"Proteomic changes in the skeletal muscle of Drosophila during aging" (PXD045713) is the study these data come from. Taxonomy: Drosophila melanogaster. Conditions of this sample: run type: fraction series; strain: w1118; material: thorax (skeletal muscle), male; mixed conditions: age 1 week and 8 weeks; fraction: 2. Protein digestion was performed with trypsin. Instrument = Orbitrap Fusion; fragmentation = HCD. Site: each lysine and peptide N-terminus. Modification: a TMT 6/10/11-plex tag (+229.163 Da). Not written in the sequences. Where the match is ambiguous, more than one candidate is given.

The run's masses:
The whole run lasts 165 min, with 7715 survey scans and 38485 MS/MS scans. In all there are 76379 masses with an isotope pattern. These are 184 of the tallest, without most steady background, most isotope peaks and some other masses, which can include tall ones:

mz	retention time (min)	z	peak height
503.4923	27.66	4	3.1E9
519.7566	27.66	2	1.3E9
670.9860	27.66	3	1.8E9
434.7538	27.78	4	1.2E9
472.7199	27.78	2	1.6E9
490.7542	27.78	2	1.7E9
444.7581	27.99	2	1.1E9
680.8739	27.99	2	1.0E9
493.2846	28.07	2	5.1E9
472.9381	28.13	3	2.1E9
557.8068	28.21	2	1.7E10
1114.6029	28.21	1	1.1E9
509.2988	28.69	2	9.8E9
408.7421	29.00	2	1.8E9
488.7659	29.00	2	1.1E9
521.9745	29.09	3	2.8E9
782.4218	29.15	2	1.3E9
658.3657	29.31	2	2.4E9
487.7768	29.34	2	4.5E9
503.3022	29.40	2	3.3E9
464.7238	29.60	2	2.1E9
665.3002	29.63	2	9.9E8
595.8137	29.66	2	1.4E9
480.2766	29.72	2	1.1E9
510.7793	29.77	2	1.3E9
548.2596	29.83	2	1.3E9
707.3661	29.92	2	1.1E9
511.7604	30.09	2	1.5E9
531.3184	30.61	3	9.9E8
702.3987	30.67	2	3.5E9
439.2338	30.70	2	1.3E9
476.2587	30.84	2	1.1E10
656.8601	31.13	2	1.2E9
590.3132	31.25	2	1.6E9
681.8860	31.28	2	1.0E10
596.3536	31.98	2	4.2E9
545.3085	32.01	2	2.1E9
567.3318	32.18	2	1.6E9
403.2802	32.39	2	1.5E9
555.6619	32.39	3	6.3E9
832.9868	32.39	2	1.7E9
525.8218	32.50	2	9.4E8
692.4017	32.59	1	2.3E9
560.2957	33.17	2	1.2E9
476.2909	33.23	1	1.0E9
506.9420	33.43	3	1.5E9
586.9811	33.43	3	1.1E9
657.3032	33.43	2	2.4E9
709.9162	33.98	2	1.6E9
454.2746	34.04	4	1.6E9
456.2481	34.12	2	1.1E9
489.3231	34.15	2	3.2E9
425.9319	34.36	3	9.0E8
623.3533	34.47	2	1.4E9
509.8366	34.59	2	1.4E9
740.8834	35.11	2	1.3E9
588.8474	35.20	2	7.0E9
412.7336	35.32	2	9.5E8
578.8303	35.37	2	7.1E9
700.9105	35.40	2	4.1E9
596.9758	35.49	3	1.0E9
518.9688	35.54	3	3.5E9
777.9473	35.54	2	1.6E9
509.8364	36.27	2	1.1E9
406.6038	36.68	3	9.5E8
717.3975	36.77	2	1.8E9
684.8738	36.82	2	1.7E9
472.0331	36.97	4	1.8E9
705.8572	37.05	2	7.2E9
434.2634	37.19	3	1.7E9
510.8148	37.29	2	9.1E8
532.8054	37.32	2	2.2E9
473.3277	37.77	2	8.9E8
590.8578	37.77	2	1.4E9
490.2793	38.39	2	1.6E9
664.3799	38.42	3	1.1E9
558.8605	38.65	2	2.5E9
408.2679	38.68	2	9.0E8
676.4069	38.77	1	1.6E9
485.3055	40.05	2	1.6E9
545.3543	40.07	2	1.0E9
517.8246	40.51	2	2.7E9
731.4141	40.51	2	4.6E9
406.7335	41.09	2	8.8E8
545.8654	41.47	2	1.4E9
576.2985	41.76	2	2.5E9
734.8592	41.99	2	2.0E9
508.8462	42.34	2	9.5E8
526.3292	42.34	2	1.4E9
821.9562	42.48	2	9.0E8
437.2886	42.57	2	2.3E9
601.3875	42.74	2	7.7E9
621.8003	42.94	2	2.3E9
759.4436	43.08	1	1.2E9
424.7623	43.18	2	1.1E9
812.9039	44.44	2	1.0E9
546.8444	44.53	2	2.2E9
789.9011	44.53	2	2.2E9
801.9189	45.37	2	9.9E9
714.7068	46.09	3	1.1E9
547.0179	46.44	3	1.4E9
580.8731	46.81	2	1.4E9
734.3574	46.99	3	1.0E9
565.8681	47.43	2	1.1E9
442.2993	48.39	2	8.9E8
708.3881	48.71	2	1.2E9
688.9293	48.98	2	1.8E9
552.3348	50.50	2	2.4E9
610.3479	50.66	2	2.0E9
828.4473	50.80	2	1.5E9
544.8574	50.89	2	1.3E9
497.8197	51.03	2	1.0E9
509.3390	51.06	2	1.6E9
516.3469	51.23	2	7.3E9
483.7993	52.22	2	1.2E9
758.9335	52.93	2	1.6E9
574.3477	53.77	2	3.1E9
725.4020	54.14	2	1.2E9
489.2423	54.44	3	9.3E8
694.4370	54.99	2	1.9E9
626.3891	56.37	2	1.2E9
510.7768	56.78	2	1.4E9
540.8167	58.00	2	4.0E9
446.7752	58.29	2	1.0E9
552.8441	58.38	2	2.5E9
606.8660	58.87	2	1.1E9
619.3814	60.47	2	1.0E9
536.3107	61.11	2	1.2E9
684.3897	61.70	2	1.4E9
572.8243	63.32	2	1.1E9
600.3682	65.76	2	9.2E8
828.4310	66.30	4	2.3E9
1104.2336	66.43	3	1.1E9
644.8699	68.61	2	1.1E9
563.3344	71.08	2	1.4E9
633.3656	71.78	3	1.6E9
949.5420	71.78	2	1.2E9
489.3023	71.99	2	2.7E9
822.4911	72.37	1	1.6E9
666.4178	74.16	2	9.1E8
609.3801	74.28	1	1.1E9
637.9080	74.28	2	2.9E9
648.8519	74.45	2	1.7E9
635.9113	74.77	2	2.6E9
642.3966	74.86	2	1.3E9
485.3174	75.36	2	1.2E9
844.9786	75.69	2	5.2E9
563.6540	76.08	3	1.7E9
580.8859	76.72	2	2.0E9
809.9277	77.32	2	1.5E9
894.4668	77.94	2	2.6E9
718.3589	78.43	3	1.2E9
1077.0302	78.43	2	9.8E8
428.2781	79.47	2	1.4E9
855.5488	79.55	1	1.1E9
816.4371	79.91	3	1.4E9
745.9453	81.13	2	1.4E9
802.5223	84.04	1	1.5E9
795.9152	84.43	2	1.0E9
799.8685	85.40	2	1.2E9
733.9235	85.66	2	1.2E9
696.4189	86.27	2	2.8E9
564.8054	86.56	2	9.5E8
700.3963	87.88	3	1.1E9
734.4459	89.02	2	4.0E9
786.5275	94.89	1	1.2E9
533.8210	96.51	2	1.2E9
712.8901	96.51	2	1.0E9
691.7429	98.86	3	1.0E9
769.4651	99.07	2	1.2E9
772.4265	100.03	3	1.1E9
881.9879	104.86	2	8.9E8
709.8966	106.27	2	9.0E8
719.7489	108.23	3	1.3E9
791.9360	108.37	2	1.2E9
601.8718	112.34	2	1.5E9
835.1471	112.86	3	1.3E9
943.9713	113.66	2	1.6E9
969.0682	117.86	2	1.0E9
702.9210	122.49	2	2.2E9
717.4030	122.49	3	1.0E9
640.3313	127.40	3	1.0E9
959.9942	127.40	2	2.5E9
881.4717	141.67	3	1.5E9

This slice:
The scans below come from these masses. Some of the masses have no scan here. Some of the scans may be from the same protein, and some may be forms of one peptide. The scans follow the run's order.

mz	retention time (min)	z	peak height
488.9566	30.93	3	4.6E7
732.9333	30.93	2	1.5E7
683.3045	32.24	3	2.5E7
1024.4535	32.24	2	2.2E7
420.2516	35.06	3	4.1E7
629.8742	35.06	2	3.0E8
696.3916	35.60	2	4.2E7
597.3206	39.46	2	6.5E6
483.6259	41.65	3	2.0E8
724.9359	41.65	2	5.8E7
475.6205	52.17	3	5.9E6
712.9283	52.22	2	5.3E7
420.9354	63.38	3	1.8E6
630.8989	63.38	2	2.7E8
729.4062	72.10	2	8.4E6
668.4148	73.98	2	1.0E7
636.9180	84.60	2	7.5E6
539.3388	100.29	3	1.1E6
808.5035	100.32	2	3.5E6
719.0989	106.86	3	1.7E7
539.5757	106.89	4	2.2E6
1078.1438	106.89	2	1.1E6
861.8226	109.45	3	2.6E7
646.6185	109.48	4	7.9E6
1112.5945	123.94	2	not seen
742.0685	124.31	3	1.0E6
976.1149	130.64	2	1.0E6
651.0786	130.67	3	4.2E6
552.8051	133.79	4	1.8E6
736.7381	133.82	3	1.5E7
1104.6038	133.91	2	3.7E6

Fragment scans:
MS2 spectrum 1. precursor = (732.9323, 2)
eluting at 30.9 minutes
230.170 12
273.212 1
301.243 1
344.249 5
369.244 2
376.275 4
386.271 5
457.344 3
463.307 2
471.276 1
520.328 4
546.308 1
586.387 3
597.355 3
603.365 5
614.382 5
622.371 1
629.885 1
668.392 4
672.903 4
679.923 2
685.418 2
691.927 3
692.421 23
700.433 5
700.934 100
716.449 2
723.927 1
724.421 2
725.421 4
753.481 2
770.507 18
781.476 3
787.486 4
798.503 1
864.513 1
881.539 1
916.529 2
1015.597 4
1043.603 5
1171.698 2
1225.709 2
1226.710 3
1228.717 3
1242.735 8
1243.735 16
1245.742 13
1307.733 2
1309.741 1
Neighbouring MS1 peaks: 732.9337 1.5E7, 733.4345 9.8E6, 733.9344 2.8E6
Top hit: RVEAIM[Oxidation]GSK
Match probability: 90%
From: Protein hu-li tai shao (hts, Q02645)
Explained peaks:
m/z 230.17: cleaved tag
m/z 376.28: y1+
m/z 386.27: b1+
m/z 457.34: a2+
m/z 463.31: y2+
m/z 520.33: y3+
m/z 586.39: a3+
m/z 597.36: b3-NH3+
m/z 603.37: y4-CH4SO+
m/z 614.38: b3+
m/z 668.39: b4-NH3+
m/z 685.42: b4+
m/z 700.93: precursor-CH4SO++
m/z 716.45: y5-CH4SO+
m/z 723.93: precursor-H2O++
m/z 724.42: precursor-NH3++
m/z 770.51: a5+
m/z 781.48: b5-NH3+
m/z 787.49: y6-CH4SO+
m/z 798.50: b5+
m/z 881.54: b6-CH4SO+
m/z 916.53: y7-CH4SO+
m/z 1015.60: y8-CH4SO+

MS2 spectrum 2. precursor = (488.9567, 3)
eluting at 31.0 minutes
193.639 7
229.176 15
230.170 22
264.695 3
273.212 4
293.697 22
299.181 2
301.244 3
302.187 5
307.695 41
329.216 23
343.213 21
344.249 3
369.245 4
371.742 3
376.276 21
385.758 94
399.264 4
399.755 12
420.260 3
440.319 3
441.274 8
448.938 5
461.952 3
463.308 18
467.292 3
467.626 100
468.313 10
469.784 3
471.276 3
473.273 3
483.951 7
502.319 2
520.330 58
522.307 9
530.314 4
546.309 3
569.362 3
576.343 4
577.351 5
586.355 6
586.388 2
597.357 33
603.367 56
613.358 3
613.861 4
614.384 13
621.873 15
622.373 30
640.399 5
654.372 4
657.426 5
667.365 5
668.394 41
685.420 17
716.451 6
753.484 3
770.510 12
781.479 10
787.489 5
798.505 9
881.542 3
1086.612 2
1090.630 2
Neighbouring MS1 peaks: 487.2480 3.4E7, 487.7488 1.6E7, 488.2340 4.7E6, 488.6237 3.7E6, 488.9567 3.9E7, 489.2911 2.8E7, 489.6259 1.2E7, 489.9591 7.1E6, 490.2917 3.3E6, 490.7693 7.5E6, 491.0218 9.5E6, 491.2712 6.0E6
Same neutral mass as scan 1, at another charge and at about the same time. Shared peaks include that scan's b3+, b4+, b5+, y1+, y2+ and y3+.
Top hit: RVEAIM[Oxidation]GSK
Match probability: 99%
From: Protein hu-li tai shao (hts, Q02645)
Explained peaks:
m/z 193.64: b1++
m/z 230.17: cleaved tag
m/z 299.18: b3-NH3++
m/z 307.70: b3++
m/z 343.21: b4++
m/z 376.28: y1+
m/z 399.76: b5++
m/z 463.31: y2+
m/z 467.63: precursor-CH4SO+++
m/z 468.31: b2-NH3+
m/z 473.27: b6++
m/z 502.32: y3-H2O+
m/z 520.33: y3+
m/z 586.39: a3+
m/z 597.36: b3-NH3+
m/z 603.37: y4-CH4SO+
m/z 614.38: b3+
m/z 657.43: a4+
m/z 667.37: y4+
m/z 668.39: b4-NH3+
m/z 685.42: b4+
m/z 716.45: y5-CH4SO+
m/z 770.51: a5+
m/z 781.48: b5-NH3+
m/z 787.49: y6-CH4SO+
m/z 798.51: b5+
m/z 881.54: b6-CH4SO+

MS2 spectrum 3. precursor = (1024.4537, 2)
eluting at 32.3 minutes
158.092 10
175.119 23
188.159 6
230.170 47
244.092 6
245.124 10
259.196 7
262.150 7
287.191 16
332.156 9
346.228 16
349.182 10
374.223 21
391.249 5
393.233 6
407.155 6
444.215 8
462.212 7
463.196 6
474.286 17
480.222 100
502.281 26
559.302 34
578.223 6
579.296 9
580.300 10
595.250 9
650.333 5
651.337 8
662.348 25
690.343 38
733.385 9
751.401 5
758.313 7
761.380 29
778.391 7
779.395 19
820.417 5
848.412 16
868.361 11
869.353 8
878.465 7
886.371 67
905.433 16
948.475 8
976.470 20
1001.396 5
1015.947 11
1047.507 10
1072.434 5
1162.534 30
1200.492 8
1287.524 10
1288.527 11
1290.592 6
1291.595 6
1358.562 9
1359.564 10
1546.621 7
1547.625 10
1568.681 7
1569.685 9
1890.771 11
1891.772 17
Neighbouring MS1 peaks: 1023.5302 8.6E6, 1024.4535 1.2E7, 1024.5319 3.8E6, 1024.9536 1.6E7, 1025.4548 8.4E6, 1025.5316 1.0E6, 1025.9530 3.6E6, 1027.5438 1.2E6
Top hit: GSQGMASGAADQYDMSSR
Match probability: 99%
From: Signal recognition particle subunit SRP72 (Srp72, Q5BHY9)
Explained peaks:
m/z 158.09: y1-NH3+
m/z 175.12: y1+
m/z 230.17: cleaved tag
m/z 244.09: internal DQ
m/z 245.12: y2-NH3+
m/z 259.20: a1+
m/z 262.15: y2+
m/z 287.19: b1+
m/z 332.16: y3-NH3+
m/z 346.23: a2+
m/z 349.18: y3+
m/z 374.22: b2+
m/z 407.16: internal DQY
m/z 462.21: y4-H2O+
m/z 463.20: y4-NH3+
m/z 474.29: a3+
m/z 480.22: y4+
m/z 502.28: b3+
m/z 559.30: b4+
m/z 578.22: y5-NH3+
m/z 595.25: y5+
m/z 662.35: a5+
m/z 690.34: b5+
m/z 733.39: a6+
m/z 758.31: y6+
m/z 761.38: b6+
m/z 820.42: a7+
m/z 848.41: b7+
m/z 868.36: y7-H2O+
m/z 886.37: y7+
m/z 905.43: b8+
m/z 948.48: a9+
m/z 976.47: b9+
m/z 1001.40: y8+
m/z 1015.95: precursor-NH3++
m/z 1047.51: b10+
m/z 1072.43: y9+
m/z 1162.53: b11+
m/z 1200.49: y11+
m/z 1287.52: y12+
m/z 1288.53: y12+ M+1
m/z 1290.59: b12+
m/z 1291.60: b12+ M+1
m/z 1358.56: y13+
m/z 1359.56: y13+ M+1
m/z 1546.62: y15+
m/z 1547.63: y15+ M+1
m/z 1568.68: b14+
m/z 1569.69: b14+ M+1

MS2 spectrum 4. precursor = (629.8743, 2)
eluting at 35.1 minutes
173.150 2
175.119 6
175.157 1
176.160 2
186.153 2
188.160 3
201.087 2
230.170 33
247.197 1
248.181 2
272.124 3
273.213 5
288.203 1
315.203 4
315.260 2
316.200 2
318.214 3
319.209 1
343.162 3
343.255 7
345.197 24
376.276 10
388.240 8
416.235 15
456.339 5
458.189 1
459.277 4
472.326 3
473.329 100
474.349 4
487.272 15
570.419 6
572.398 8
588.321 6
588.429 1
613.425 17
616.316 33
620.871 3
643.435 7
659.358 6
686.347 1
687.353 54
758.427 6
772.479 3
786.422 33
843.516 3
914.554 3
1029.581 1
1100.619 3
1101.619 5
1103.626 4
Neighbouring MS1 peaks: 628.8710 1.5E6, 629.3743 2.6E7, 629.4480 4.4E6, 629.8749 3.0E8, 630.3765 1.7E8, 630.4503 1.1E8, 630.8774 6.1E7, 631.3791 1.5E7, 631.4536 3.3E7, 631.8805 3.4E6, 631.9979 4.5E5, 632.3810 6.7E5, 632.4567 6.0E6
Top hit: DAAEAVPK
Match probability: 99%
From: Protein hu-li tai shao (hts, Q02645)
Explained peaks:
m/z 201.09: internal AE
m/z 230.17: cleaved tag
m/z 272.12: internal AAE
m/z 343.16: internal AAEA
m/z 345.20: b1+
m/z 376.28: y1+
m/z 388.24: a2+
m/z 416.24: b2+
m/z 459.28: a3+
m/z 473.33: y2+
m/z 487.27: b3+
m/z 572.40: y3+
m/z 588.32: a4+
m/z 616.32: b4+
m/z 620.87: precursor-H2O++
m/z 643.44: y4+
m/z 659.36: a5+
m/z 687.35: b5+
m/z 758.43: a6+
m/z 772.48: y5+
m/z 786.42: b6+
m/z 843.52: y6+
m/z 914.55: y7+

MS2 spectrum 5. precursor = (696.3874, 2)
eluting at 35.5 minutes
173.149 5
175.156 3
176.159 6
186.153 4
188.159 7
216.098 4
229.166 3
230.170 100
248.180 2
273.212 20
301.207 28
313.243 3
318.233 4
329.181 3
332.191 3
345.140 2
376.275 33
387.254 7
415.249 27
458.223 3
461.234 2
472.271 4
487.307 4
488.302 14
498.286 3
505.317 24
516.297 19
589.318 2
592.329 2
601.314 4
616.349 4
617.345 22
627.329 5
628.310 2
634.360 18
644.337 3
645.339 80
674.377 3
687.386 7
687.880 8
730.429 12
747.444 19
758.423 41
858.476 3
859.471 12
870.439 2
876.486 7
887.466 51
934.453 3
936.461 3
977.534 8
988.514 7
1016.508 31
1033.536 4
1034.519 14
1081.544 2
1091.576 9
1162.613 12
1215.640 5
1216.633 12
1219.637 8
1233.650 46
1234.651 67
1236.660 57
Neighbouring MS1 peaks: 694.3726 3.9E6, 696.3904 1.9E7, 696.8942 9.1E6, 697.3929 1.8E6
Top hit: ANTELEEK
Match probability: 90%
From: Tropomyosin-2 (Tm2, P09491)
Explained peaks:
m/z 216.10: internal NT
m/z 230.17: cleaved tag
m/z 273.21: a1+
m/z 301.21: b1+
m/z 345.14: internal NTE
m/z 376.28: y1+
m/z 387.25: a2+
m/z 415.25: b2+
m/z 458.22: internal NTEL
m/z 487.31: y2-H2O+
m/z 488.30: a3+
m/z 498.29: b3-H2O+
m/z 505.32: y2+
m/z 516.30: b3+
m/z 616.35: y3-H2O+
m/z 617.35: a4+
m/z 627.33: b4-H2O+
m/z 628.31: b4-NH3+
m/z 634.36: y3+
m/z 645.34: b4+
m/z 687.39: precursor-H2O++
m/z 687.88: precursor-NH3++
m/z 730.43: a5+
m/z 747.44: y4+
m/z 758.42: b5+
m/z 858.48: y5-H2O+
m/z 859.47: a6+
m/z 870.44: b6-NH3+
m/z 876.49: y5+
m/z 887.47: b6+
m/z 977.53: y6+
m/z 988.51: a7+
m/z 1016.51: b7+
m/z 1091.58: y7+

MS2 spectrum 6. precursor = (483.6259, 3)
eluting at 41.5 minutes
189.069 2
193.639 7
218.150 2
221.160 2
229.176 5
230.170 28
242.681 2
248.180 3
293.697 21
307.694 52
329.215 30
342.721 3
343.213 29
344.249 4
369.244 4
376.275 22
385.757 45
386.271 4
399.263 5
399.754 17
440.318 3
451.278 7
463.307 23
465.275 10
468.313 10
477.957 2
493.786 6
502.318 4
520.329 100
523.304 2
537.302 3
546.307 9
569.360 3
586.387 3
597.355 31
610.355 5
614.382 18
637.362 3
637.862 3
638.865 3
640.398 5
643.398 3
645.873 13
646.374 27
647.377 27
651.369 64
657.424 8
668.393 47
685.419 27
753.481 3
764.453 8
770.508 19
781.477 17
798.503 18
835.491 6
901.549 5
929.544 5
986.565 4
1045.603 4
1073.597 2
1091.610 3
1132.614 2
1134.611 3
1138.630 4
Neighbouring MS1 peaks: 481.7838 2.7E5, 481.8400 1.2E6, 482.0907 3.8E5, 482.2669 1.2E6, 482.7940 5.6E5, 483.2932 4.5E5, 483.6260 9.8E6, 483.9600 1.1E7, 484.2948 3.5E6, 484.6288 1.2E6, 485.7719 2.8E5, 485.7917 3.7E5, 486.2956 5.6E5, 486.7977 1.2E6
Compared with scan 2, the neutral mass is about 15.99 Da lighter. Shared peaks include scan 2's b3++, b4+, b4++, b5+, b5++, y1+, y2+ and y3+. Moved by the same mass, divided by the ion's charge: that scan's b6++ to 465.28, y4+ to 651.37.
Top hit: RVEAIMGSK
Match probability: 99%
From: Protein hu-li tai shao (hts, Q02645)
Explained peaks:
m/z 189.07: internal MG
m/z 193.64: b1++
m/z 230.17: cleaved tag
m/z 307.69: b3++
m/z 343.21: b4++
m/z 376.28: y1+
m/z 386.27: b1+
m/z 399.75: b5++
m/z 463.31: y2+
m/z 465.28: b6++
m/z 468.31: b2-NH3+
m/z 493.79: b7++
m/z 502.32: y3-H2O+
m/z 520.33: y3+
m/z 523.30: y8-H2O++
m/z 537.30: b8++
m/z 586.39: a3+
m/z 597.36: b3-NH3+
m/z 614.38: b3+
m/z 651.37: y4+
m/z 657.42: a4+
m/z 668.39: b4-NH3+
m/z 685.42: b4+
m/z 764.45: y5+
m/z 770.51: a5+
m/z 781.48: b5-NH3+
m/z 798.50: b5+
m/z 835.49: y6+
m/z 901.55: a6+
m/z 929.54: b6+
m/z 986.57: b7+
m/z 1045.60: a8+
m/z 1073.60: b8+

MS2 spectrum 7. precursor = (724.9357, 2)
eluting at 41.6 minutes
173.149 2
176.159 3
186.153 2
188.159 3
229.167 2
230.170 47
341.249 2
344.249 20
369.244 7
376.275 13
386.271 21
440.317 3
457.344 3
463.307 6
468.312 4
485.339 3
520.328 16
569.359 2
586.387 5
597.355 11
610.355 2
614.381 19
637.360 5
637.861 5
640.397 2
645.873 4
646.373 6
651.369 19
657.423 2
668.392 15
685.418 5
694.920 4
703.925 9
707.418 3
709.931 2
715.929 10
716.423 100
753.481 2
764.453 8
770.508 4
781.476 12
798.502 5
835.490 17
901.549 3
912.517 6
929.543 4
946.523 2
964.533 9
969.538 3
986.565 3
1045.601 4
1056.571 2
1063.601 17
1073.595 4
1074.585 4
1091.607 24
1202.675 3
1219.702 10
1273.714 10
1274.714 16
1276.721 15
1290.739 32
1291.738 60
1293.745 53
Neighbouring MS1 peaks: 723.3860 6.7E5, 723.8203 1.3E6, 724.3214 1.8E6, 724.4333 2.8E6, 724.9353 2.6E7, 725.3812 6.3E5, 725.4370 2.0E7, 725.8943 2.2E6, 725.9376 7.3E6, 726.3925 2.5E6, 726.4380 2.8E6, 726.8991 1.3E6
Same neutral mass as scan 6, at another charge and at about the same time. The peaks in common include that scan's b7+, b8+, y1+, y2+, y3+, y4+, y5+ and y6+.
Top hit: RVEAIMGSK
Match probability: 99%
From: Protein hu-li tai shao (hts, Q02645)
Explained peaks:
m/z 230.17: cleaved tag
m/z 376.28: y1+
m/z 386.27: b1+
m/z 457.34: a2+
m/z 463.31: y2+
m/z 468.31: b2-NH3+
m/z 485.34: b2+
m/z 520.33: y3+
m/z 586.39: a3+
m/z 597.36: b3-NH3+
m/z 614.38: b3+
m/z 651.37: y4+
m/z 657.42: a4+
m/z 668.39: b4-NH3+
m/z 685.42: b4+
m/z 715.93: precursor-H2O++
m/z 716.42: precursor-NH3++
m/z 764.45: y5+
m/z 770.51: a5+
m/z 781.48: b5-NH3+
m/z 798.50: b5+
m/z 835.49: y6+
m/z 901.55: a6+
m/z 912.52: b6-NH3+
m/z 929.54: b6+
m/z 946.52: y7-H2O+
m/z 964.53: y7+
m/z 969.54: b7-NH3+
m/z 986.57: b7+
m/z 1045.60: a8+
m/z 1056.57: b8-NH3+
m/z 1063.60: y8+
m/z 1073.60: b8+

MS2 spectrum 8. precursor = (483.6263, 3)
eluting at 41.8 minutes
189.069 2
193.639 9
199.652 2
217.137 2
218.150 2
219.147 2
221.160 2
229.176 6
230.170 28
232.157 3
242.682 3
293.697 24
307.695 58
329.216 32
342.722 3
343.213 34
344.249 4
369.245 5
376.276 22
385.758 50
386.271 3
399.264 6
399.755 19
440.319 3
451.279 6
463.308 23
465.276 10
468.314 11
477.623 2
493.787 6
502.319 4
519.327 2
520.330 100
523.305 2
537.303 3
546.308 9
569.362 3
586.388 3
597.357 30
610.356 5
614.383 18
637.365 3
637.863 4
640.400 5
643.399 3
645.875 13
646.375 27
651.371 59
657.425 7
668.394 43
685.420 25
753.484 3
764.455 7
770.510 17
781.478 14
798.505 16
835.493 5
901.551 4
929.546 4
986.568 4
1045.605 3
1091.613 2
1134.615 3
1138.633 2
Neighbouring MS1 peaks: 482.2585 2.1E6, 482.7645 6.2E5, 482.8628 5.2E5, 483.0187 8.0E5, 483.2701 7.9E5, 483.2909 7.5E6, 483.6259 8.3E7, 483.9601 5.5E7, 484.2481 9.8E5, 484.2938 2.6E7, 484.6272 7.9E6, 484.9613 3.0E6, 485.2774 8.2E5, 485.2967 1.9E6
The same neutral mass as scan 7, in a different charge state and at about the same time. Recurring here: that scan's b6+, b7+, y1+, y2+, y3+, y4+, y5+ and y6+.
Top hit: RVEAIMGSK
Match probability: 99%
From: Protein hu-li tai shao (hts, Q02645)
Explained peaks:
m/z 189.07: internal MG
m/z 193.64: b1++
m/z 230.17: cleaved tag
m/z 232.16: y2++
m/z 307.70: b3++
m/z 343.21: b4++
m/z 376.28: y1+
m/z 386.27: b1+
m/z 399.76: b5++
m/z 463.31: y2+
m/z 465.28: b6++
m/z 468.31: b2-NH3+
m/z 477.62: precursor-H2O+++
m/z 493.79: b7++
m/z 502.32: y3-H2O+
m/z 520.33: y3+
m/z 523.31: y8-H2O++
m/z 537.30: b8++
m/z 586.39: a3+
m/z 597.36: b3-NH3+
m/z 614.38: b3+
m/z 651.37: y4+
m/z 657.43: a4+
m/z 668.39: b4-NH3+
m/z 685.42: b4+
m/z 764.46: y5+
m/z 770.51: a5+
m/z 781.48: b5-NH3+
m/z 798.51: b5+
m/z 835.49: y6+
m/z 901.55: a6+
m/z 929.55: b6+
m/z 986.57: b7+

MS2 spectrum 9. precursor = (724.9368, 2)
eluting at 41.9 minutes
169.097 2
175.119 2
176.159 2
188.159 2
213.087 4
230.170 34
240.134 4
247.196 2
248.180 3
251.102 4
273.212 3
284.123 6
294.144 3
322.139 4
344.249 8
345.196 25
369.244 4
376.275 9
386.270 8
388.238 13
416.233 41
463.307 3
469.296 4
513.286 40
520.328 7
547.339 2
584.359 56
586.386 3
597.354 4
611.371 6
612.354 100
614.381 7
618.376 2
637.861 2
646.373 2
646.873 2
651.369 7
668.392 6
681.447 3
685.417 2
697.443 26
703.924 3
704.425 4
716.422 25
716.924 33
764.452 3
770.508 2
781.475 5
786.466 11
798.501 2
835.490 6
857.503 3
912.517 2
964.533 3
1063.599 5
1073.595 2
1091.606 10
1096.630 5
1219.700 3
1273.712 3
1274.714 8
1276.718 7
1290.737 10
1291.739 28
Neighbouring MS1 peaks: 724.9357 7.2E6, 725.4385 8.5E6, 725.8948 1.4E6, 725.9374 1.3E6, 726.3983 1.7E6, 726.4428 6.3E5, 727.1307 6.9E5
The same neutral mass as scan 8, at another charge and at about the same time. The peaks in common include scan 8's b4+, b5+, y1+, y2+, y3+, y4+, y5+ and y6+.
Top hit: RVEAIMGSK
Match probability: 99%
From: Protein hu-li tai shao (hts, Q02645)
Explained peaks:
m/z 230.17: cleaved tag
m/z 376.28: y1+
m/z 386.27: b1+
m/z 463.31: y2+
m/z 520.33: y3+
m/z 586.39: a3+
m/z 597.35: b3-NH3+
m/z 614.38: b3+
m/z 651.37: y4+
m/z 668.39: b4-NH3+
m/z 685.42: b4+
m/z 716.42: precursor-NH3++
m/z 716.92: precursor-NH3++ M+1
m/z 764.45: y5+
m/z 770.51: a5+
m/z 781.48: b5-NH3+
m/z 798.50: b5+
m/z 835.49: y6+
m/z 912.52: b6-NH3+
m/z 964.53: y7+
m/z 1063.60: y8+
m/z 1073.60: b8+

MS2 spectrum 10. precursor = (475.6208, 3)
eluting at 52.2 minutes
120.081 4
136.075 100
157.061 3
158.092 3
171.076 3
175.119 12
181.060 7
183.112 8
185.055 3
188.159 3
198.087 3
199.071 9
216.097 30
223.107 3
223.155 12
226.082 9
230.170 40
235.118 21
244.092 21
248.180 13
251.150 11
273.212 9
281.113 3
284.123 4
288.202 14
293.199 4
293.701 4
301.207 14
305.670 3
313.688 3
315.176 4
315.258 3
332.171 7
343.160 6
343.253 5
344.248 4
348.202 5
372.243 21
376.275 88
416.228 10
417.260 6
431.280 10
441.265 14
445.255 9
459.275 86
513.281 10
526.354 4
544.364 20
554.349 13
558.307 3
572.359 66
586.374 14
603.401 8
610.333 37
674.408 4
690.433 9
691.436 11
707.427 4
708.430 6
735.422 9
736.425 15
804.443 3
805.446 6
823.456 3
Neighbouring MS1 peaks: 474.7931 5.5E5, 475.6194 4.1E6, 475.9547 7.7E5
Top hit: AASLYSQVK
Match probability: 99%
From: Neuromusculin, isoform E (nrm, M9NE05)
Explained peaks:
m/z 136.08: imm Y
m/z 198.09: internal SQ-H2O
m/z 216.10: internal SQ
m/z 230.17: cleaved tag
m/z 273.21: a1+
m/z 301.21: b1+
m/z 344.25: a2+
m/z 372.24: b2+
m/z 376.28: y1+
m/z 431.28: a3+
m/z 441.27: b3-H2O+
m/z 459.28: b3+
m/z 544.36: a4+
m/z 554.35: b4-H2O+
m/z 572.36: b4+
m/z 586.37: y3-NH3+
m/z 603.40: y3+
m/z 690.43: y4+
m/z 707.43: a5+
m/z 735.42: b5+
m/z 804.44: b6-H2O+

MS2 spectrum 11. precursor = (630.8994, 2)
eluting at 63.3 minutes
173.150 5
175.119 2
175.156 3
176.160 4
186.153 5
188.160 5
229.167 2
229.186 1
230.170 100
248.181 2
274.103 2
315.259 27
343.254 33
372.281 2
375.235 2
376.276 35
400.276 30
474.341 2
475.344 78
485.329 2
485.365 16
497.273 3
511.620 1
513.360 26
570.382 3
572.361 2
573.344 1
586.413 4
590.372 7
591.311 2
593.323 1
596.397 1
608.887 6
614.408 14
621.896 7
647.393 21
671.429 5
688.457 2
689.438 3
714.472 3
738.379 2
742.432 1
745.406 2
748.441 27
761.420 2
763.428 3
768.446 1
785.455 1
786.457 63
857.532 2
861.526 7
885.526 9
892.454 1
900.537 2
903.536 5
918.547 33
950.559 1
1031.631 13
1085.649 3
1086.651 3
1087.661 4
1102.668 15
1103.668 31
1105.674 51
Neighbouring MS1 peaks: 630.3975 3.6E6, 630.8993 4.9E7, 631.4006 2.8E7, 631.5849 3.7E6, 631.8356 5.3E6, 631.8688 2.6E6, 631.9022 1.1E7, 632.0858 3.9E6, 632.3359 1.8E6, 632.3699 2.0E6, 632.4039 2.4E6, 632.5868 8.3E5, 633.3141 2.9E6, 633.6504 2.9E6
Top hit: LGLTGDVK
Match probability: 99%
From: Uncharacterized protein, isoform D (Dmel\CG18135, Q86BI9)
Explained peaks:
m/z 230.17: cleaved tag
m/z 274.10: internal TGD
m/z 315.26: a1+
m/z 343.25: b1+
m/z 372.28: a2+
m/z 376.28: y1+
m/z 400.28: b2+
m/z 475.34: y2+
m/z 485.37: a3+
m/z 513.36: b3+
m/z 572.36: y3-H2O+
m/z 573.34: y3-NH3+
m/z 586.41: a4+
m/z 590.37: y3+
m/z 596.40: b4-H2O+
m/z 614.41: b4+
m/z 621.90: precursor-H2O++
m/z 647.39: y4+
m/z 671.43: b5+
m/z 748.44: y5+
m/z 768.45: b6-H2O+
m/z 786.46: b6+
m/z 857.53: a7+
m/z 861.53: y6+
m/z 885.53: b7+
m/z 900.54: y7-H2O+
m/z 918.55: y7+

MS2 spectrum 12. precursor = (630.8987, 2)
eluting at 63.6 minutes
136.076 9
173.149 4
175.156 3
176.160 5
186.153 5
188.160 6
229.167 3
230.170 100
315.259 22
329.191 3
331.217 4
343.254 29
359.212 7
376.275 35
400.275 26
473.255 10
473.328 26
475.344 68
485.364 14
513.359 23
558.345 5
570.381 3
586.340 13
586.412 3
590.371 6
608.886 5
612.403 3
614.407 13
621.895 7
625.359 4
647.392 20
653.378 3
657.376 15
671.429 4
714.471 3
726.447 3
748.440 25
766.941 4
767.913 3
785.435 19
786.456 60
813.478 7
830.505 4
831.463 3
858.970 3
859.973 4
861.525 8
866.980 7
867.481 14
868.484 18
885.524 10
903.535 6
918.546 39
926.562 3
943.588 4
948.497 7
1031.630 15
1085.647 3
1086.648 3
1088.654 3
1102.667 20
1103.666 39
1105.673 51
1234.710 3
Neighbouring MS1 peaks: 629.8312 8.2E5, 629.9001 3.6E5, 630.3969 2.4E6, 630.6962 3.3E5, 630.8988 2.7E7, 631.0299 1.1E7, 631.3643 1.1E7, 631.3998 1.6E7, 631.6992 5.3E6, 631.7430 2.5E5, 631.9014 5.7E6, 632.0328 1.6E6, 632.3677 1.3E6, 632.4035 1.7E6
The same precursor as scan 11 and at about the same time. The peaks in common include scan 11's b7+, y1+, y2+, y3+, y4+, y5+, y6+ and y7+.
Top hit: LGLTGDVK
Match probability: 99%
From: Uncharacterized protein, isoform D (Dmel\CG18135, Q86BI9)
Explained peaks:
m/z 230.17: cleaved tag
m/z 315.26: a1+
m/z 343.25: b1+
m/z 376.28: y1+
m/z 400.28: b2+
m/z 475.34: y2+
m/z 485.36: a3+
m/z 513.36: b3+
m/z 586.41: a4+
m/z 590.37: y3+
m/z 614.41: b4+
m/z 621.90: precursor-H2O++
m/z 647.39: y4+
m/z 671.43: b5+
m/z 748.44: y5+
m/z 786.46: b6+
m/z 861.53: y6+
m/z 885.52: b7+
m/z 918.55: y7+

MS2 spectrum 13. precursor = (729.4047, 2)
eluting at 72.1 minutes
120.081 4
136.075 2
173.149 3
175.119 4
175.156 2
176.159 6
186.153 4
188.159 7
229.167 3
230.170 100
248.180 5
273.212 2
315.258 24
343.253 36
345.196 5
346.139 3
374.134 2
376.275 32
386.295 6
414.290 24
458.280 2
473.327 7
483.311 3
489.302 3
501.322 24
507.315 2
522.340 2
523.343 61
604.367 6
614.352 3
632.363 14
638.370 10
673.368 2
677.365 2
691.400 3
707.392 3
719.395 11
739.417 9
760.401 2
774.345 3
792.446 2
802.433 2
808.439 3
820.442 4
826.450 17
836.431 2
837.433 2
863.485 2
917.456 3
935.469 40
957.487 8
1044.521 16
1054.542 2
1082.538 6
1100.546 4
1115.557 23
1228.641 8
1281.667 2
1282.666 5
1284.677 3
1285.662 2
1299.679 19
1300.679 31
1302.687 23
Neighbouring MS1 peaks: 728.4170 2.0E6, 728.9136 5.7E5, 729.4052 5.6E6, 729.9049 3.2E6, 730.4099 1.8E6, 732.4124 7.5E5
Top hit: LASMSTDFK
Match probability: 99%
From: Syntaxin-5 (Syx5, Q24509)
Explained peaks:
m/z 120.08: imm F
m/z 230.17: cleaved tag
m/z 315.26: a1+
m/z 343.25: b1+
m/z 376.28: y1+
m/z 386.30: a2+
m/z 414.29: b2+
m/z 473.33: a3+
m/z 483.31: b3-H2O+
m/z 501.32: b3+
m/z 523.34: y2+
m/z 604.37: a4+
m/z 614.35: b4-H2O+
m/z 632.36: b4+
m/z 638.37: y3+
m/z 691.40: a5+
m/z 719.40: b5+
m/z 739.42: y4+
m/z 792.45: a6+
m/z 802.43: b6-H2O+
m/z 808.44: y5-H2O+
m/z 820.44: b6+
m/z 826.45: y5+
m/z 917.46: b7-H2O+
m/z 935.47: b7+
m/z 957.49: y6+
m/z 1044.52: y7+
m/z 1054.54: a8+
m/z 1082.54: b8+
m/z 1115.56: y8+

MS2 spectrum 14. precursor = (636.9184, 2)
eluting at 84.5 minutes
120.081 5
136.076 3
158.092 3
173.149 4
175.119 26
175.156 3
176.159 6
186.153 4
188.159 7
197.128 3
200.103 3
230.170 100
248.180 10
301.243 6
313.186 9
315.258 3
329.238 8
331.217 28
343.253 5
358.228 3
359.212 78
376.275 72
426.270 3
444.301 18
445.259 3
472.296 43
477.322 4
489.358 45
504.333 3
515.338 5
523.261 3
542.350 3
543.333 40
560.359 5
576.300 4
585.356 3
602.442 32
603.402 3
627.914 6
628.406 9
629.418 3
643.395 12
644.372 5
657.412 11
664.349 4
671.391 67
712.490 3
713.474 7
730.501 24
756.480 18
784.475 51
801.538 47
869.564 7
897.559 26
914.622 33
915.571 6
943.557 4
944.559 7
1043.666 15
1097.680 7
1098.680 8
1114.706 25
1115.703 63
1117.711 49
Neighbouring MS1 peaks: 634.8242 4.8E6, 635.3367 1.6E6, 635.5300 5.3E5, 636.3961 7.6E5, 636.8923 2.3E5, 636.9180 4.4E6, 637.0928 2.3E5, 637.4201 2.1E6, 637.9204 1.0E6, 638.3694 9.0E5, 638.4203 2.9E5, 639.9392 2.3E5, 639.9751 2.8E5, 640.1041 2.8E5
Top hit: ELAQIIK
Match probability: 80%
Could also be: EIAQLLK - 20%
I/L variants: identical fragment masses.
From: Tyrosine-protein phosphatase corkscrew (csw-RB, L7XAI0)
Explained peaks (best match):
m/z 200.10: internal AQ
m/z 230.17: cleaved tag
m/z 313.19: internal LAQ
m/z 331.22: a1+
m/z 359.21: b1+
m/z 376.28: y1+
m/z 426.27: internal LAQI
m/z 444.30: a2+
m/z 472.30: b2+
m/z 489.36: y2+
m/z 515.34: a3+
m/z 543.33: b3+
m/z 602.44: y3+
m/z 627.91: precursor-H2O++
m/z 628.41: precursor-NH3++
m/z 643.40: a4+
m/z 671.39: b4+
m/z 712.49: y4-H2O+
m/z 713.47: y4-NH3+
m/z 730.50: y4+
m/z 756.48: a5+
m/z 784.48: b5+
m/z 801.54: y5+
m/z 869.56: a6+
m/z 897.56: b6+
m/z 914.62: y6+

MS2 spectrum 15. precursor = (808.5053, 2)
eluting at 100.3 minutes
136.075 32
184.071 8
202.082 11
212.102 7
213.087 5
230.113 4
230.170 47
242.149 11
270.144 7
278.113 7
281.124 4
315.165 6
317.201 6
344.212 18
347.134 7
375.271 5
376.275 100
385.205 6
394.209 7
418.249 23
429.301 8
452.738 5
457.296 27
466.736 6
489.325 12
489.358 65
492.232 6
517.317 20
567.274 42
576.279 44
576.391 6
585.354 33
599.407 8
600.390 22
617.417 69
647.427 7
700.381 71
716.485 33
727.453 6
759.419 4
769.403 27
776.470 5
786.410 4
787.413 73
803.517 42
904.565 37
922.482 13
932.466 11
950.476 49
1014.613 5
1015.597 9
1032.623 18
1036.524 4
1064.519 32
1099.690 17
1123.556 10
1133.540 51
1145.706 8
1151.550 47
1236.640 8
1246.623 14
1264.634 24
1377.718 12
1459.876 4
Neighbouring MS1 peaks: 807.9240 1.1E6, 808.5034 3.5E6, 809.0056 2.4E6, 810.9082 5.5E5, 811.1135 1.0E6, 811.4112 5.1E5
Top hit: STVPLLEASLK
Match probability: 99%
From: Nucleoporin Nup37 (Nup37, Q9VBU8)
Explained peaks:
m/z 230.17: cleaved tag
m/z 317.20: b1+
m/z 376.28: y1+
m/z 418.25: b2+
m/z 489.33: a3+
m/z 489.36: y2+
m/z 517.32: b3+
m/z 576.39: y3+
m/z 647.43: y4+
m/z 727.45: b5+
m/z 776.47: y5+
m/z 1099.69: y8+

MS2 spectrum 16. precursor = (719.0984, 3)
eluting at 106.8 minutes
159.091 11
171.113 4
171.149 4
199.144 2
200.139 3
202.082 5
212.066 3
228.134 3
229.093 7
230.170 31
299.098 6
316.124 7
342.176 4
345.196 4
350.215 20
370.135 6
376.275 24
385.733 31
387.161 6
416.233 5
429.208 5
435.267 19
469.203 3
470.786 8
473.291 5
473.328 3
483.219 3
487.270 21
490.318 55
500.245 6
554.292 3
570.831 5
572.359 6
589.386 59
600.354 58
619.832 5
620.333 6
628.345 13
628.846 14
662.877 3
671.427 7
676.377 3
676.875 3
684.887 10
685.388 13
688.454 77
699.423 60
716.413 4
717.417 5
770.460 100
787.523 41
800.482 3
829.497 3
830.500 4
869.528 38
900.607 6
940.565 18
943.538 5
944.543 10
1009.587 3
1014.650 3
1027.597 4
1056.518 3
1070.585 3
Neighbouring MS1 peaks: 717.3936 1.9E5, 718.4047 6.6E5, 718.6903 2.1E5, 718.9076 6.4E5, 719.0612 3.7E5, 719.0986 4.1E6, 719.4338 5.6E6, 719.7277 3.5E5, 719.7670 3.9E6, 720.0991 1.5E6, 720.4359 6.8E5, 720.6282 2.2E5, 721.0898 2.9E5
Top hit: DAALVAVASNNLVVVNK
Match probability: 99%
From: Signal recognition particle subunit SRP72 (Srp72, Q5BHY9)
Explained peaks:
m/z 171.11: internal VA
m/z 171.15: internal VV-CO
m/z 199.14: internal VV
m/z 200.14: internal NL-CO
m/z 202.08: internal SN
m/z 228.13: internal NL
m/z 229.09: internal NN
m/z 230.17: cleaved tag
m/z 316.12: internal SNN
m/z 342.18: internal NNL
m/z 345.20: b1+
m/z 376.28: y1+
m/z 387.16: internal ASNN
m/z 416.23: b2+
m/z 429.21: internal SNNL
m/z 473.29: y2-NH3+
m/z 487.27: b3+
m/z 490.32: y2+
m/z 572.36: y3-NH3+
m/z 589.39: y3+
m/z 600.35: b4+
m/z 671.43: y4-NH3+
m/z 688.45: y4+
m/z 699.42: b5+
m/z 770.46: b6+
m/z 787.52: y5+
m/z 869.53: b7+
m/z 900.61: y6+
m/z 940.57: b8+
m/z 1009.59: b9-H2O+
m/z 1014.65: y7+
m/z 1027.60: b9+

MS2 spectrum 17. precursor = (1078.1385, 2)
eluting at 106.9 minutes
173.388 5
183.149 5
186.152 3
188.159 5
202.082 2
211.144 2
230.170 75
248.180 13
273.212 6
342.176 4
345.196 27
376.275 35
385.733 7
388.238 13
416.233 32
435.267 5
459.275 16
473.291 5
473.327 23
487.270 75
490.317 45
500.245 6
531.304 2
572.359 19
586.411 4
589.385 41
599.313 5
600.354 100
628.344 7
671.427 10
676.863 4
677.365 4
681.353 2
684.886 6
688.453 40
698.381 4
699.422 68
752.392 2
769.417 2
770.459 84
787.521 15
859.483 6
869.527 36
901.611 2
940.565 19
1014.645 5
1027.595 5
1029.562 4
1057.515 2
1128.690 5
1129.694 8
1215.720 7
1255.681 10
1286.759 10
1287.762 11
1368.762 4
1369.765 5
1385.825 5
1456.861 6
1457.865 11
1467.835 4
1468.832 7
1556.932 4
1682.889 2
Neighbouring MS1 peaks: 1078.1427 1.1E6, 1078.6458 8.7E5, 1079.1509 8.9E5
Same neutral mass as scan 16, at another charge and at about the same time. The peaks in common include scan 16's b8+, b9+, y1+, y2+, y3+, y4+, y5+ and y7+.
Top hit: DAALVAVASNNLVVVNK
Match probability: 90%
From: Signal recognition particle subunit SRP72 (Srp72, Q5BHY9)
Explained peaks:
m/z 202.08: internal SN
m/z 230.17: cleaved tag
m/z 342.18: internal NNL
m/z 345.20: b1+
m/z 376.28: y1+
m/z 388.24: a2+
m/z 416.23: b2+
m/z 459.28: a3+
m/z 473.29: y2-NH3+
m/z 487.27: b3+
m/z 490.32: y2+
m/z 572.36: y3-NH3+
m/z 589.39: y3+
m/z 600.35: b4+
m/z 671.43: y4-NH3+
m/z 688.45: y4+
m/z 699.42: b5+
m/z 770.46: b6+
m/z 787.52: y5+
m/z 869.53: b7+
m/z 940.57: b8+
m/z 1014.65: y7+
m/z 1027.60: b9+
m/z 1128.69: y8+
m/z 1215.72: y9+
m/z 1255.68: b11+
m/z 1286.76: y10+
m/z 1287.76: y10+ M+1
m/z 1368.76: b12+
m/z 1369.77: b12+ M+1
m/z 1385.83: y11+
m/z 1456.86: y12+
m/z 1457.87: y12+ M+1
m/z 1467.84: b13+
m/z 1468.83: b13+ M+1

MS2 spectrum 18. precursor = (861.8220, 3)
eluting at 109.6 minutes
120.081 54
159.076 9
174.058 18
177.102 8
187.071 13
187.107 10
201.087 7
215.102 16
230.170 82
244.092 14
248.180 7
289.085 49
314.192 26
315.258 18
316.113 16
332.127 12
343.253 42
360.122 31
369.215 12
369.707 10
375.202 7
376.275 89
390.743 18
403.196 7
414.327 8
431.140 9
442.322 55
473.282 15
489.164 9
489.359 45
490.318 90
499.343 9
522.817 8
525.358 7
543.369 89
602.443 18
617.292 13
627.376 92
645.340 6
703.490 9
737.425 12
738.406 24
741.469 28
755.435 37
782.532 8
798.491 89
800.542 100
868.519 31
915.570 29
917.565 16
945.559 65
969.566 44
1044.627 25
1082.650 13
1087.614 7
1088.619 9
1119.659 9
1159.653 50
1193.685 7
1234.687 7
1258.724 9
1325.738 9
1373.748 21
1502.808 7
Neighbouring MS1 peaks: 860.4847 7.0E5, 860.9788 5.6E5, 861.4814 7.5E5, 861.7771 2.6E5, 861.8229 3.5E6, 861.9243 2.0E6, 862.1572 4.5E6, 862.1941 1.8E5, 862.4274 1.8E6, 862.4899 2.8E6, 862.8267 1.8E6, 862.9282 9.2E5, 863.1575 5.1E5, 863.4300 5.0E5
Top hit: LVTPTGFVDVDQLTLQHNK
Match probability: 99%
From: Sulfide:quinone oxidoreductase, mitochondrial (Sqor, Q9VZF6)
Explained peaks:
m/z 120.08: imm F
m/z 159.08: internal TG
m/z 187.11: internal VD-CO
m/z 215.10: internal VD
m/z 230.17: cleaved tag
m/z 244.09: internal DQ
m/z 314.19: y3++
m/z 315.26: a1+
m/z 343.25: b1+
m/z 369.71: y4-NH3++
m/z 376.28: y1+
m/z 403.20: internal PTGF
m/z 414.33: a2+
m/z 442.32: b2+
m/z 490.32: y2+
m/z 525.36: b3-H2O+
m/z 543.37: b3+
m/z 617.29: internal PTGFVD
m/z 627.38: y3+
m/z 737.43: y4-H2O+
m/z 738.41: y4-NH3+
m/z 741.47: b5+
m/z 755.44: y4+
m/z 798.49: b6+
m/z 868.52: y5+
m/z 917.57: a7+
m/z 945.56: b7+
m/z 969.57: y6+
m/z 1044.63: b8+
m/z 1082.65: y7+
m/z 1159.65: b9+
m/z 1193.69: y8-NH3+
m/z 1258.72: b10+
m/z 1325.74: y9+
m/z 1373.75: b11+

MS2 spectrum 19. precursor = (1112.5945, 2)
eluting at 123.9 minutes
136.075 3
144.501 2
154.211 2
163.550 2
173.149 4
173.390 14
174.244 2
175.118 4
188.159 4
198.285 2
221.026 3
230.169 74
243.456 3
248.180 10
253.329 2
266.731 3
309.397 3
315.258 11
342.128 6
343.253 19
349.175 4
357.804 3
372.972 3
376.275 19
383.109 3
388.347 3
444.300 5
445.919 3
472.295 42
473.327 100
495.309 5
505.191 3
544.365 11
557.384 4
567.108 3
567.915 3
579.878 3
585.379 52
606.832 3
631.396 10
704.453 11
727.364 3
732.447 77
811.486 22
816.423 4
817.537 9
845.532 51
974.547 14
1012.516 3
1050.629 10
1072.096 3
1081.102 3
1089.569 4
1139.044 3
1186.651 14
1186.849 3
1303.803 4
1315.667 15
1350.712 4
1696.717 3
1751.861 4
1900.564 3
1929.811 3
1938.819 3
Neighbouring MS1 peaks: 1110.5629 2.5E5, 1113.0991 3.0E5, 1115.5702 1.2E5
Top hit: LELFLPEDYPM[Oxidation]SAPK
Match probability: 90%
From: Ubiquitin-conjugating enzyme E2 N (ben, P35128)
Explained peaks:
m/z 136.08: imm Y
m/z 230.17: cleaved tag
m/z 315.26: a1+
m/z 342.13: internal PED
m/z 343.25: b1+
m/z 376.28: y1+
m/z 444.30: a2+
m/z 472.30: b2+
m/z 473.33: y2+
m/z 505.19: internal PEDY
m/z 544.37: y3+
m/z 557.38: a3+
m/z 585.38: b3+
m/z 631.40: y4+
m/z 704.45: a4+
m/z 732.45: b4+
m/z 811.49: y6-CH4SO+
m/z 817.54: a5+
m/z 845.53: b5+
m/z 974.55: y7-CH4SO+
m/z 1089.57: y8-CH4SO+
m/z 1186.65: b8+
m/z 1315.67: y10-CH4SO+
m/z 1751.86: b13+

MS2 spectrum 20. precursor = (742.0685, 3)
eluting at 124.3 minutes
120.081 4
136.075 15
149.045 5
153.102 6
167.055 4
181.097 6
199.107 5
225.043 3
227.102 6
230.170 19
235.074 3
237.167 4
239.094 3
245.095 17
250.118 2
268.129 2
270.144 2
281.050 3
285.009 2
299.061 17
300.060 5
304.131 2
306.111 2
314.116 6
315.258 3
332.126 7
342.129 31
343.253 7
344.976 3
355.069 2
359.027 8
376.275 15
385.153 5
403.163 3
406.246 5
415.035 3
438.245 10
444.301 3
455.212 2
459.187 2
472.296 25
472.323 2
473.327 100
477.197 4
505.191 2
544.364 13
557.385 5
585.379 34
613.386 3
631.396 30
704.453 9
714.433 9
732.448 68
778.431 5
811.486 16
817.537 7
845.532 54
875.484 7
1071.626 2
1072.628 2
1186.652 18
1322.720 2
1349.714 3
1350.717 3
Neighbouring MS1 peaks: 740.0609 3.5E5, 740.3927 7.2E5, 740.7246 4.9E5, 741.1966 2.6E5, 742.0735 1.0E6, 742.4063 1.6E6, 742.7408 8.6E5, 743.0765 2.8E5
Same neutral mass as scan 19, in a different charge state and at about the same time. Shared peaks include scan 19's b3+, b4+, b5+, b8+, y1+, y2+, y3+ and y4+.
Top hit: LELFLPEDYPM[Oxidation]SAPK
Match probability: 99%
From: Ubiquitin-conjugating enzyme E2 N (ben, P35128)
Explained peaks:
m/z 120.08: imm F
m/z 136.08: imm Y
m/z 199.11: internal PE-CO
m/z 227.10: internal PE
m/z 230.17: cleaved tag
m/z 235.07: internal M[Oxidation]S
m/z 237.17: y2++
m/z 245.10: internal PM[Oxidation]
m/z 306.11: internal M[Oxidation]SA
m/z 314.12: internal PM[Oxidation]S-H2O
m/z 315.26: a1+
m/z 332.13: internal PM[Oxidation]S
m/z 342.13: internal PED
m/z 343.25: b1+
m/z 376.28: y1+
m/z 403.16: internal PM[Oxidation]SA
m/z 406.25: y6-CH4SO++
m/z 438.25: y6++
m/z 444.30: a2+
m/z 455.21: internal LPED
m/z 472.30: b2+
m/z 473.33: y2+
m/z 505.19: internal PEDY
m/z 544.36: y3+
m/z 557.39: a3+
m/z 585.38: b3+
m/z 613.39: y4-H2O+
m/z 631.40: y4+
m/z 704.45: a4+
m/z 714.43: b4-H2O+
m/z 732.45: b4+
m/z 778.43: y5+
m/z 811.49: y6-CH4SO+
m/z 817.54: a5+
m/z 845.53: b5+
m/z 875.48: y6+
m/z 1071.63: b7+
m/z 1072.63: b7+ M+1
m/z 1186.65: b8+
m/z 1349.71: b9+
m/z 1350.72: b9+ M+1

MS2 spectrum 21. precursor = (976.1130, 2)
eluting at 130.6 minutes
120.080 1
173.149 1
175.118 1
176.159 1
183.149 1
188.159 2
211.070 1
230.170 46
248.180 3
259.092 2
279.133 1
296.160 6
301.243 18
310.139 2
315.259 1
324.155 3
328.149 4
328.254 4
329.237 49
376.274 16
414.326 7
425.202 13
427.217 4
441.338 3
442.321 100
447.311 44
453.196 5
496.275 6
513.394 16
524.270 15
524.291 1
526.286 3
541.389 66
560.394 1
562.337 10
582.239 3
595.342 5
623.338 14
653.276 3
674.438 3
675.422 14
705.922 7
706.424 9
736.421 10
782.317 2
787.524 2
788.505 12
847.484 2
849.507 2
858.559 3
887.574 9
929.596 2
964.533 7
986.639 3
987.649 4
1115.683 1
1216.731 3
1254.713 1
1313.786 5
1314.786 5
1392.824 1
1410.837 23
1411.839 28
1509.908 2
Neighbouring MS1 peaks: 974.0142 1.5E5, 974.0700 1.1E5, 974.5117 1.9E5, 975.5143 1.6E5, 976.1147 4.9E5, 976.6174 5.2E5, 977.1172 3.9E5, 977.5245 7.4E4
Top hit: VLVPPTEVVILDAK
Match probability: 99%
From: Neuromusculin, isoform E (nrm, M9NE05)
Explained peaks:
m/z 230.17: cleaved tag
m/z 296.16: internal PPT
m/z 301.24: a1+
m/z 310.14: internal PTE-H2O
m/z 328.15: internal PTE
m/z 329.24: b1+
m/z 376.27: y1+
m/z 414.33: a2+
m/z 425.20: internal PPTE
m/z 427.22: internal PTEV
m/z 442.32: b2+
m/z 447.31: y2+
m/z 513.39: a3+
m/z 524.27: internal PPTEV
m/z 526.29: internal PTEVV
m/z 541.39: b3+
m/z 562.34: y3+
m/z 623.34: internal PPTEVV
m/z 675.42: y4+
m/z 705.92: y11++
m/z 706.42: y11++ M+1
m/z 788.51: y5+
m/z 887.57: y6+
m/z 986.64: y7+
m/z 1115.68: y8+
m/z 1216.73: y9+
m/z 1313.79: y10+
m/z 1314.79: y10+ M+1
m/z 1392.82: y11-H2O+
m/z 1410.84: y11+
m/z 1411.84: y11+ M+1
m/z 1509.91: y12+

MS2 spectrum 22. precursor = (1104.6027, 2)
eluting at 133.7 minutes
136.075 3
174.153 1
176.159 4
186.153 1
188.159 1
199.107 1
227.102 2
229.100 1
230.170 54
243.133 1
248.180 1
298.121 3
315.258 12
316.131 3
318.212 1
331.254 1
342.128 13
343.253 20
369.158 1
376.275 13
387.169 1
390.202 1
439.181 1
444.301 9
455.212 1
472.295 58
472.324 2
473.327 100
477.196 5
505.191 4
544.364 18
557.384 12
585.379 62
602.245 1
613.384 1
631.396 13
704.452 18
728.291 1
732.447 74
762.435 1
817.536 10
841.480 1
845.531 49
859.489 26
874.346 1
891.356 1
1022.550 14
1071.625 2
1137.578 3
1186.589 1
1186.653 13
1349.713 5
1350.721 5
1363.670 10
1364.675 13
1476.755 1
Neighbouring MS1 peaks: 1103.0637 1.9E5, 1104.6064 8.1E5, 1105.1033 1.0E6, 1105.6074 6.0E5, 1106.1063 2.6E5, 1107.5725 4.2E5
Relative to scan 19, this peptide measures about 15.98 Da lighter. Shared peaks include that scan's b3+, b4+, b5+, b8+, y1+, y2+, y3+ and y4+.
Top hit: LELFLPEDYPMSAPK
Match probability: 99%
From: Ubiquitin-conjugating enzyme E2 N (ben, P35128)
Explained peaks:
m/z 136.08: imm Y
m/z 199.11: internal PE-CO
m/z 227.10: internal PE
m/z 229.10: internal PM
m/z 230.17: cleaved tag
m/z 243.13: internal EL
m/z 298.12: internal PMS-H2O
m/z 315.26: a1+
m/z 316.13: internal PMS
m/z 342.13: internal PED
m/z 343.25: b1+
m/z 376.28: y1+
m/z 387.17: internal PMSA
m/z 390.20: internal ELF
m/z 444.30: a2+
m/z 455.21: internal LPED
m/z 472.30: b2+
m/z 473.33: y2+
m/z 505.19: internal PEDY
m/z 544.36: y3+
m/z 557.38: a3+
m/z 585.38: b3+
m/z 602.25: internal PEDYP
m/z 613.38: y4-H2O+
m/z 631.40: y4+
m/z 704.45: a4+
m/z 732.45: b4+
m/z 762.44: y5+
m/z 817.54: a5+
m/z 841.48: y6-H2O+
m/z 845.53: b5+
m/z 859.49: y6+
m/z 1022.55: y7+
m/z 1071.63: b7+
m/z 1137.58: y8+
m/z 1186.65: b8+
m/z 1349.71: b9+
m/z 1350.72: b9+ M+1
m/z 1363.67: y10+
m/z 1364.68: y10+ M+1
m/z 1476.76: y11+

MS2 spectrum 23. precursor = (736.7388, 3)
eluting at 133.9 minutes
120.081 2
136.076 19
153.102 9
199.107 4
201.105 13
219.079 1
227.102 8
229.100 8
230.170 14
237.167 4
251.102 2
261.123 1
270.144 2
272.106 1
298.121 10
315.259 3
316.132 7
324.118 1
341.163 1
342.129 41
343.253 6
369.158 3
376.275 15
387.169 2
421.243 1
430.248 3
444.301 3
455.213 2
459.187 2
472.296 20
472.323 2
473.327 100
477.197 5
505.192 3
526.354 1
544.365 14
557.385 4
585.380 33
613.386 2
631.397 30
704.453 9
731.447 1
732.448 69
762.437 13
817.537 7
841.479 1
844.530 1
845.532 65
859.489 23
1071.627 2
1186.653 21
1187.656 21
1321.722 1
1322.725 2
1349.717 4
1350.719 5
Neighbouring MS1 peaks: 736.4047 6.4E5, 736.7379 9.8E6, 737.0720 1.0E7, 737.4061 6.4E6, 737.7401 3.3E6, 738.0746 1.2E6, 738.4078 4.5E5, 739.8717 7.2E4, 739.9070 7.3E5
Same neutral mass as scan 22, in a different charge state and at about the same time. Shared peaks include scan 22's b8+, b9+, y1+, y2+, y3+, y4+, y5+ and y6+.
Top hit: LELFLPEDYPMSAPK
Match probability: 99%
From: Ubiquitin-conjugating enzyme E2 N (ben, P35128)
Explained peaks:
m/z 120.08: imm F
m/z 136.08: imm Y
m/z 199.11: internal PE-CO
m/z 201.11: internal PM-CO
m/z 219.08: internal MS
m/z 227.10: internal PE
m/z 229.10: internal PM
m/z 230.17: cleaved tag
m/z 237.17: y2++
m/z 261.12: internal YP
m/z 298.12: internal PMS-H2O
m/z 315.26: a1+
m/z 316.13: internal PMS
m/z 324.12: internal PED-H2O
m/z 342.13: internal PED
m/z 343.25: b1+
m/z 376.28: y1+
m/z 387.17: internal PMSA
m/z 421.24: y6-H2O++
m/z 430.25: y6++
m/z 444.30: a2+
m/z 455.21: internal LPED
m/z 472.30: b2+
m/z 473.33: y2+
m/z 505.19: internal PEDY
m/z 526.35: y3-H2O+
m/z 544.37: y3+
m/z 557.39: a3+
m/z 585.38: b3+
m/z 613.39: y4-H2O+
m/z 631.40: y4+
m/z 704.45: a4+
m/z 732.45: b4+
m/z 762.44: y5+
m/z 817.54: a5+
m/z 841.48: y6-H2O+
m/z 845.53: b5+
m/z 859.49: y6+
m/z 1071.63: b7+
m/z 1186.65: b8+
m/z 1187.66: b8+ M+1
m/z 1321.72: a9+
m/z 1322.73: a9+ M+1
m/z 1349.72: b9+
m/z 1350.72: b9+ M+1

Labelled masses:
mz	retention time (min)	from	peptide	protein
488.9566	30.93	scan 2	RVEAIM[Oxidation]GSK	hts
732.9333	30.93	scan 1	RVEAIM[Oxidation]GSK	hts
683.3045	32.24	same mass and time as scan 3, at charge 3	GSQGMASGAADQYDMSSR	Srp72
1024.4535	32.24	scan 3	GSQGMASGAADQYDMSSR	Srp72
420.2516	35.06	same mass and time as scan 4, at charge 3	DAAEAVPK	hts
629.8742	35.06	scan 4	DAAEAVPK	hts
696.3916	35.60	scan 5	ANTELEEK	Tm2
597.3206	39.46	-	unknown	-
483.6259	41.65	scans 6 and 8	RVEAIMGSK	hts
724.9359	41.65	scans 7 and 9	RVEAIMGSK	hts
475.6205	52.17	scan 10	AASLYSQVK	nrm
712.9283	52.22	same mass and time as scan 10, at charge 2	AASLYSQVK	nrm
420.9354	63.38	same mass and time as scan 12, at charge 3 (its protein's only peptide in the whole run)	LGLTGDVK	Uncharacterized protein, isoform D (Q86BI9) (rests on one peptide)
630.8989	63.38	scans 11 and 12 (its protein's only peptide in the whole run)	LGLTGDVK	Uncharacterized protein, isoform D (Q86BI9) (rests on one peptide)
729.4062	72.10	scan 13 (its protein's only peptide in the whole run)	LASMSTDFK	Syx5 (rests on one peptide)
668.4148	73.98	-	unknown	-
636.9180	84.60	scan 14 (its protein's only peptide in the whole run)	ELAQIIK (I or L uncertain)	csw-RB (rests on one peptide)
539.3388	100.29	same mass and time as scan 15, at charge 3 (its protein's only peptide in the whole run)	STVPLLEASLK	Nup37 (rests on one peptide)
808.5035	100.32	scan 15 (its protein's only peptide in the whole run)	STVPLLEASLK	Nup37 (rests on one peptide)
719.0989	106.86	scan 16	DAALVAVASNNLVVVNK	Srp72
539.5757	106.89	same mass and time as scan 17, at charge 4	DAALVAVASNNLVVVNK	Srp72
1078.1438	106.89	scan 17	DAALVAVASNNLVVVNK	Srp72
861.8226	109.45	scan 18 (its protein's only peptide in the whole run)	LVTPTGFVDVDQLTLQHNK	Sqor (rests on one peptide)
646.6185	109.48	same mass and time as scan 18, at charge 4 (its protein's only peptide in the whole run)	LVTPTGFVDVDQLTLQHNK	Sqor (rests on one peptide)
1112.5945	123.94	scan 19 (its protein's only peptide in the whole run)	LELFLPEDYPM[Oxidation]SAPK	ben (rests on one peptide)
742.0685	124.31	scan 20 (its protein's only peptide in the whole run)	LELFLPEDYPM[Oxidation]SAPK	ben (rests on one peptide)
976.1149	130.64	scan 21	VLVPPTEVVILDAK	nrm
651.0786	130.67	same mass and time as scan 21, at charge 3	VLVPPTEVVILDAK	nrm
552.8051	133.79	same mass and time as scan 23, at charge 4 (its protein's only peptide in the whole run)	LELFLPEDYPMSAPK	ben (rests on one peptide)
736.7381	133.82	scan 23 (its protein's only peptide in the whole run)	LELFLPEDYPMSAPK	ben (rests on one peptide)
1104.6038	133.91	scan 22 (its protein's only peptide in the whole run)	LELFLPEDYPMSAPK	ben (rests on one peptide)

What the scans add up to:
- Scans 1, 2, 4, 6, 7, 8 and 9: 2 peptides of Protein hu-li tai shao (hts, Q02645). These scans cover residues 42-50 and 354-361 of its 1156 residues.
- Scans 3, 16 and 17: 2 peptides of Signal recognition particle subunit SRP72 (Srp72, Q5BHY9). These scans cover residues 252-268 and 596-613 of its 650 residues.
- Scans 10 and 21: 2 peptides of Neuromusculin, isoform E (nrm, M9NE05). These scans cover residues 151-164 and 2172-2180 of its 2192 residues.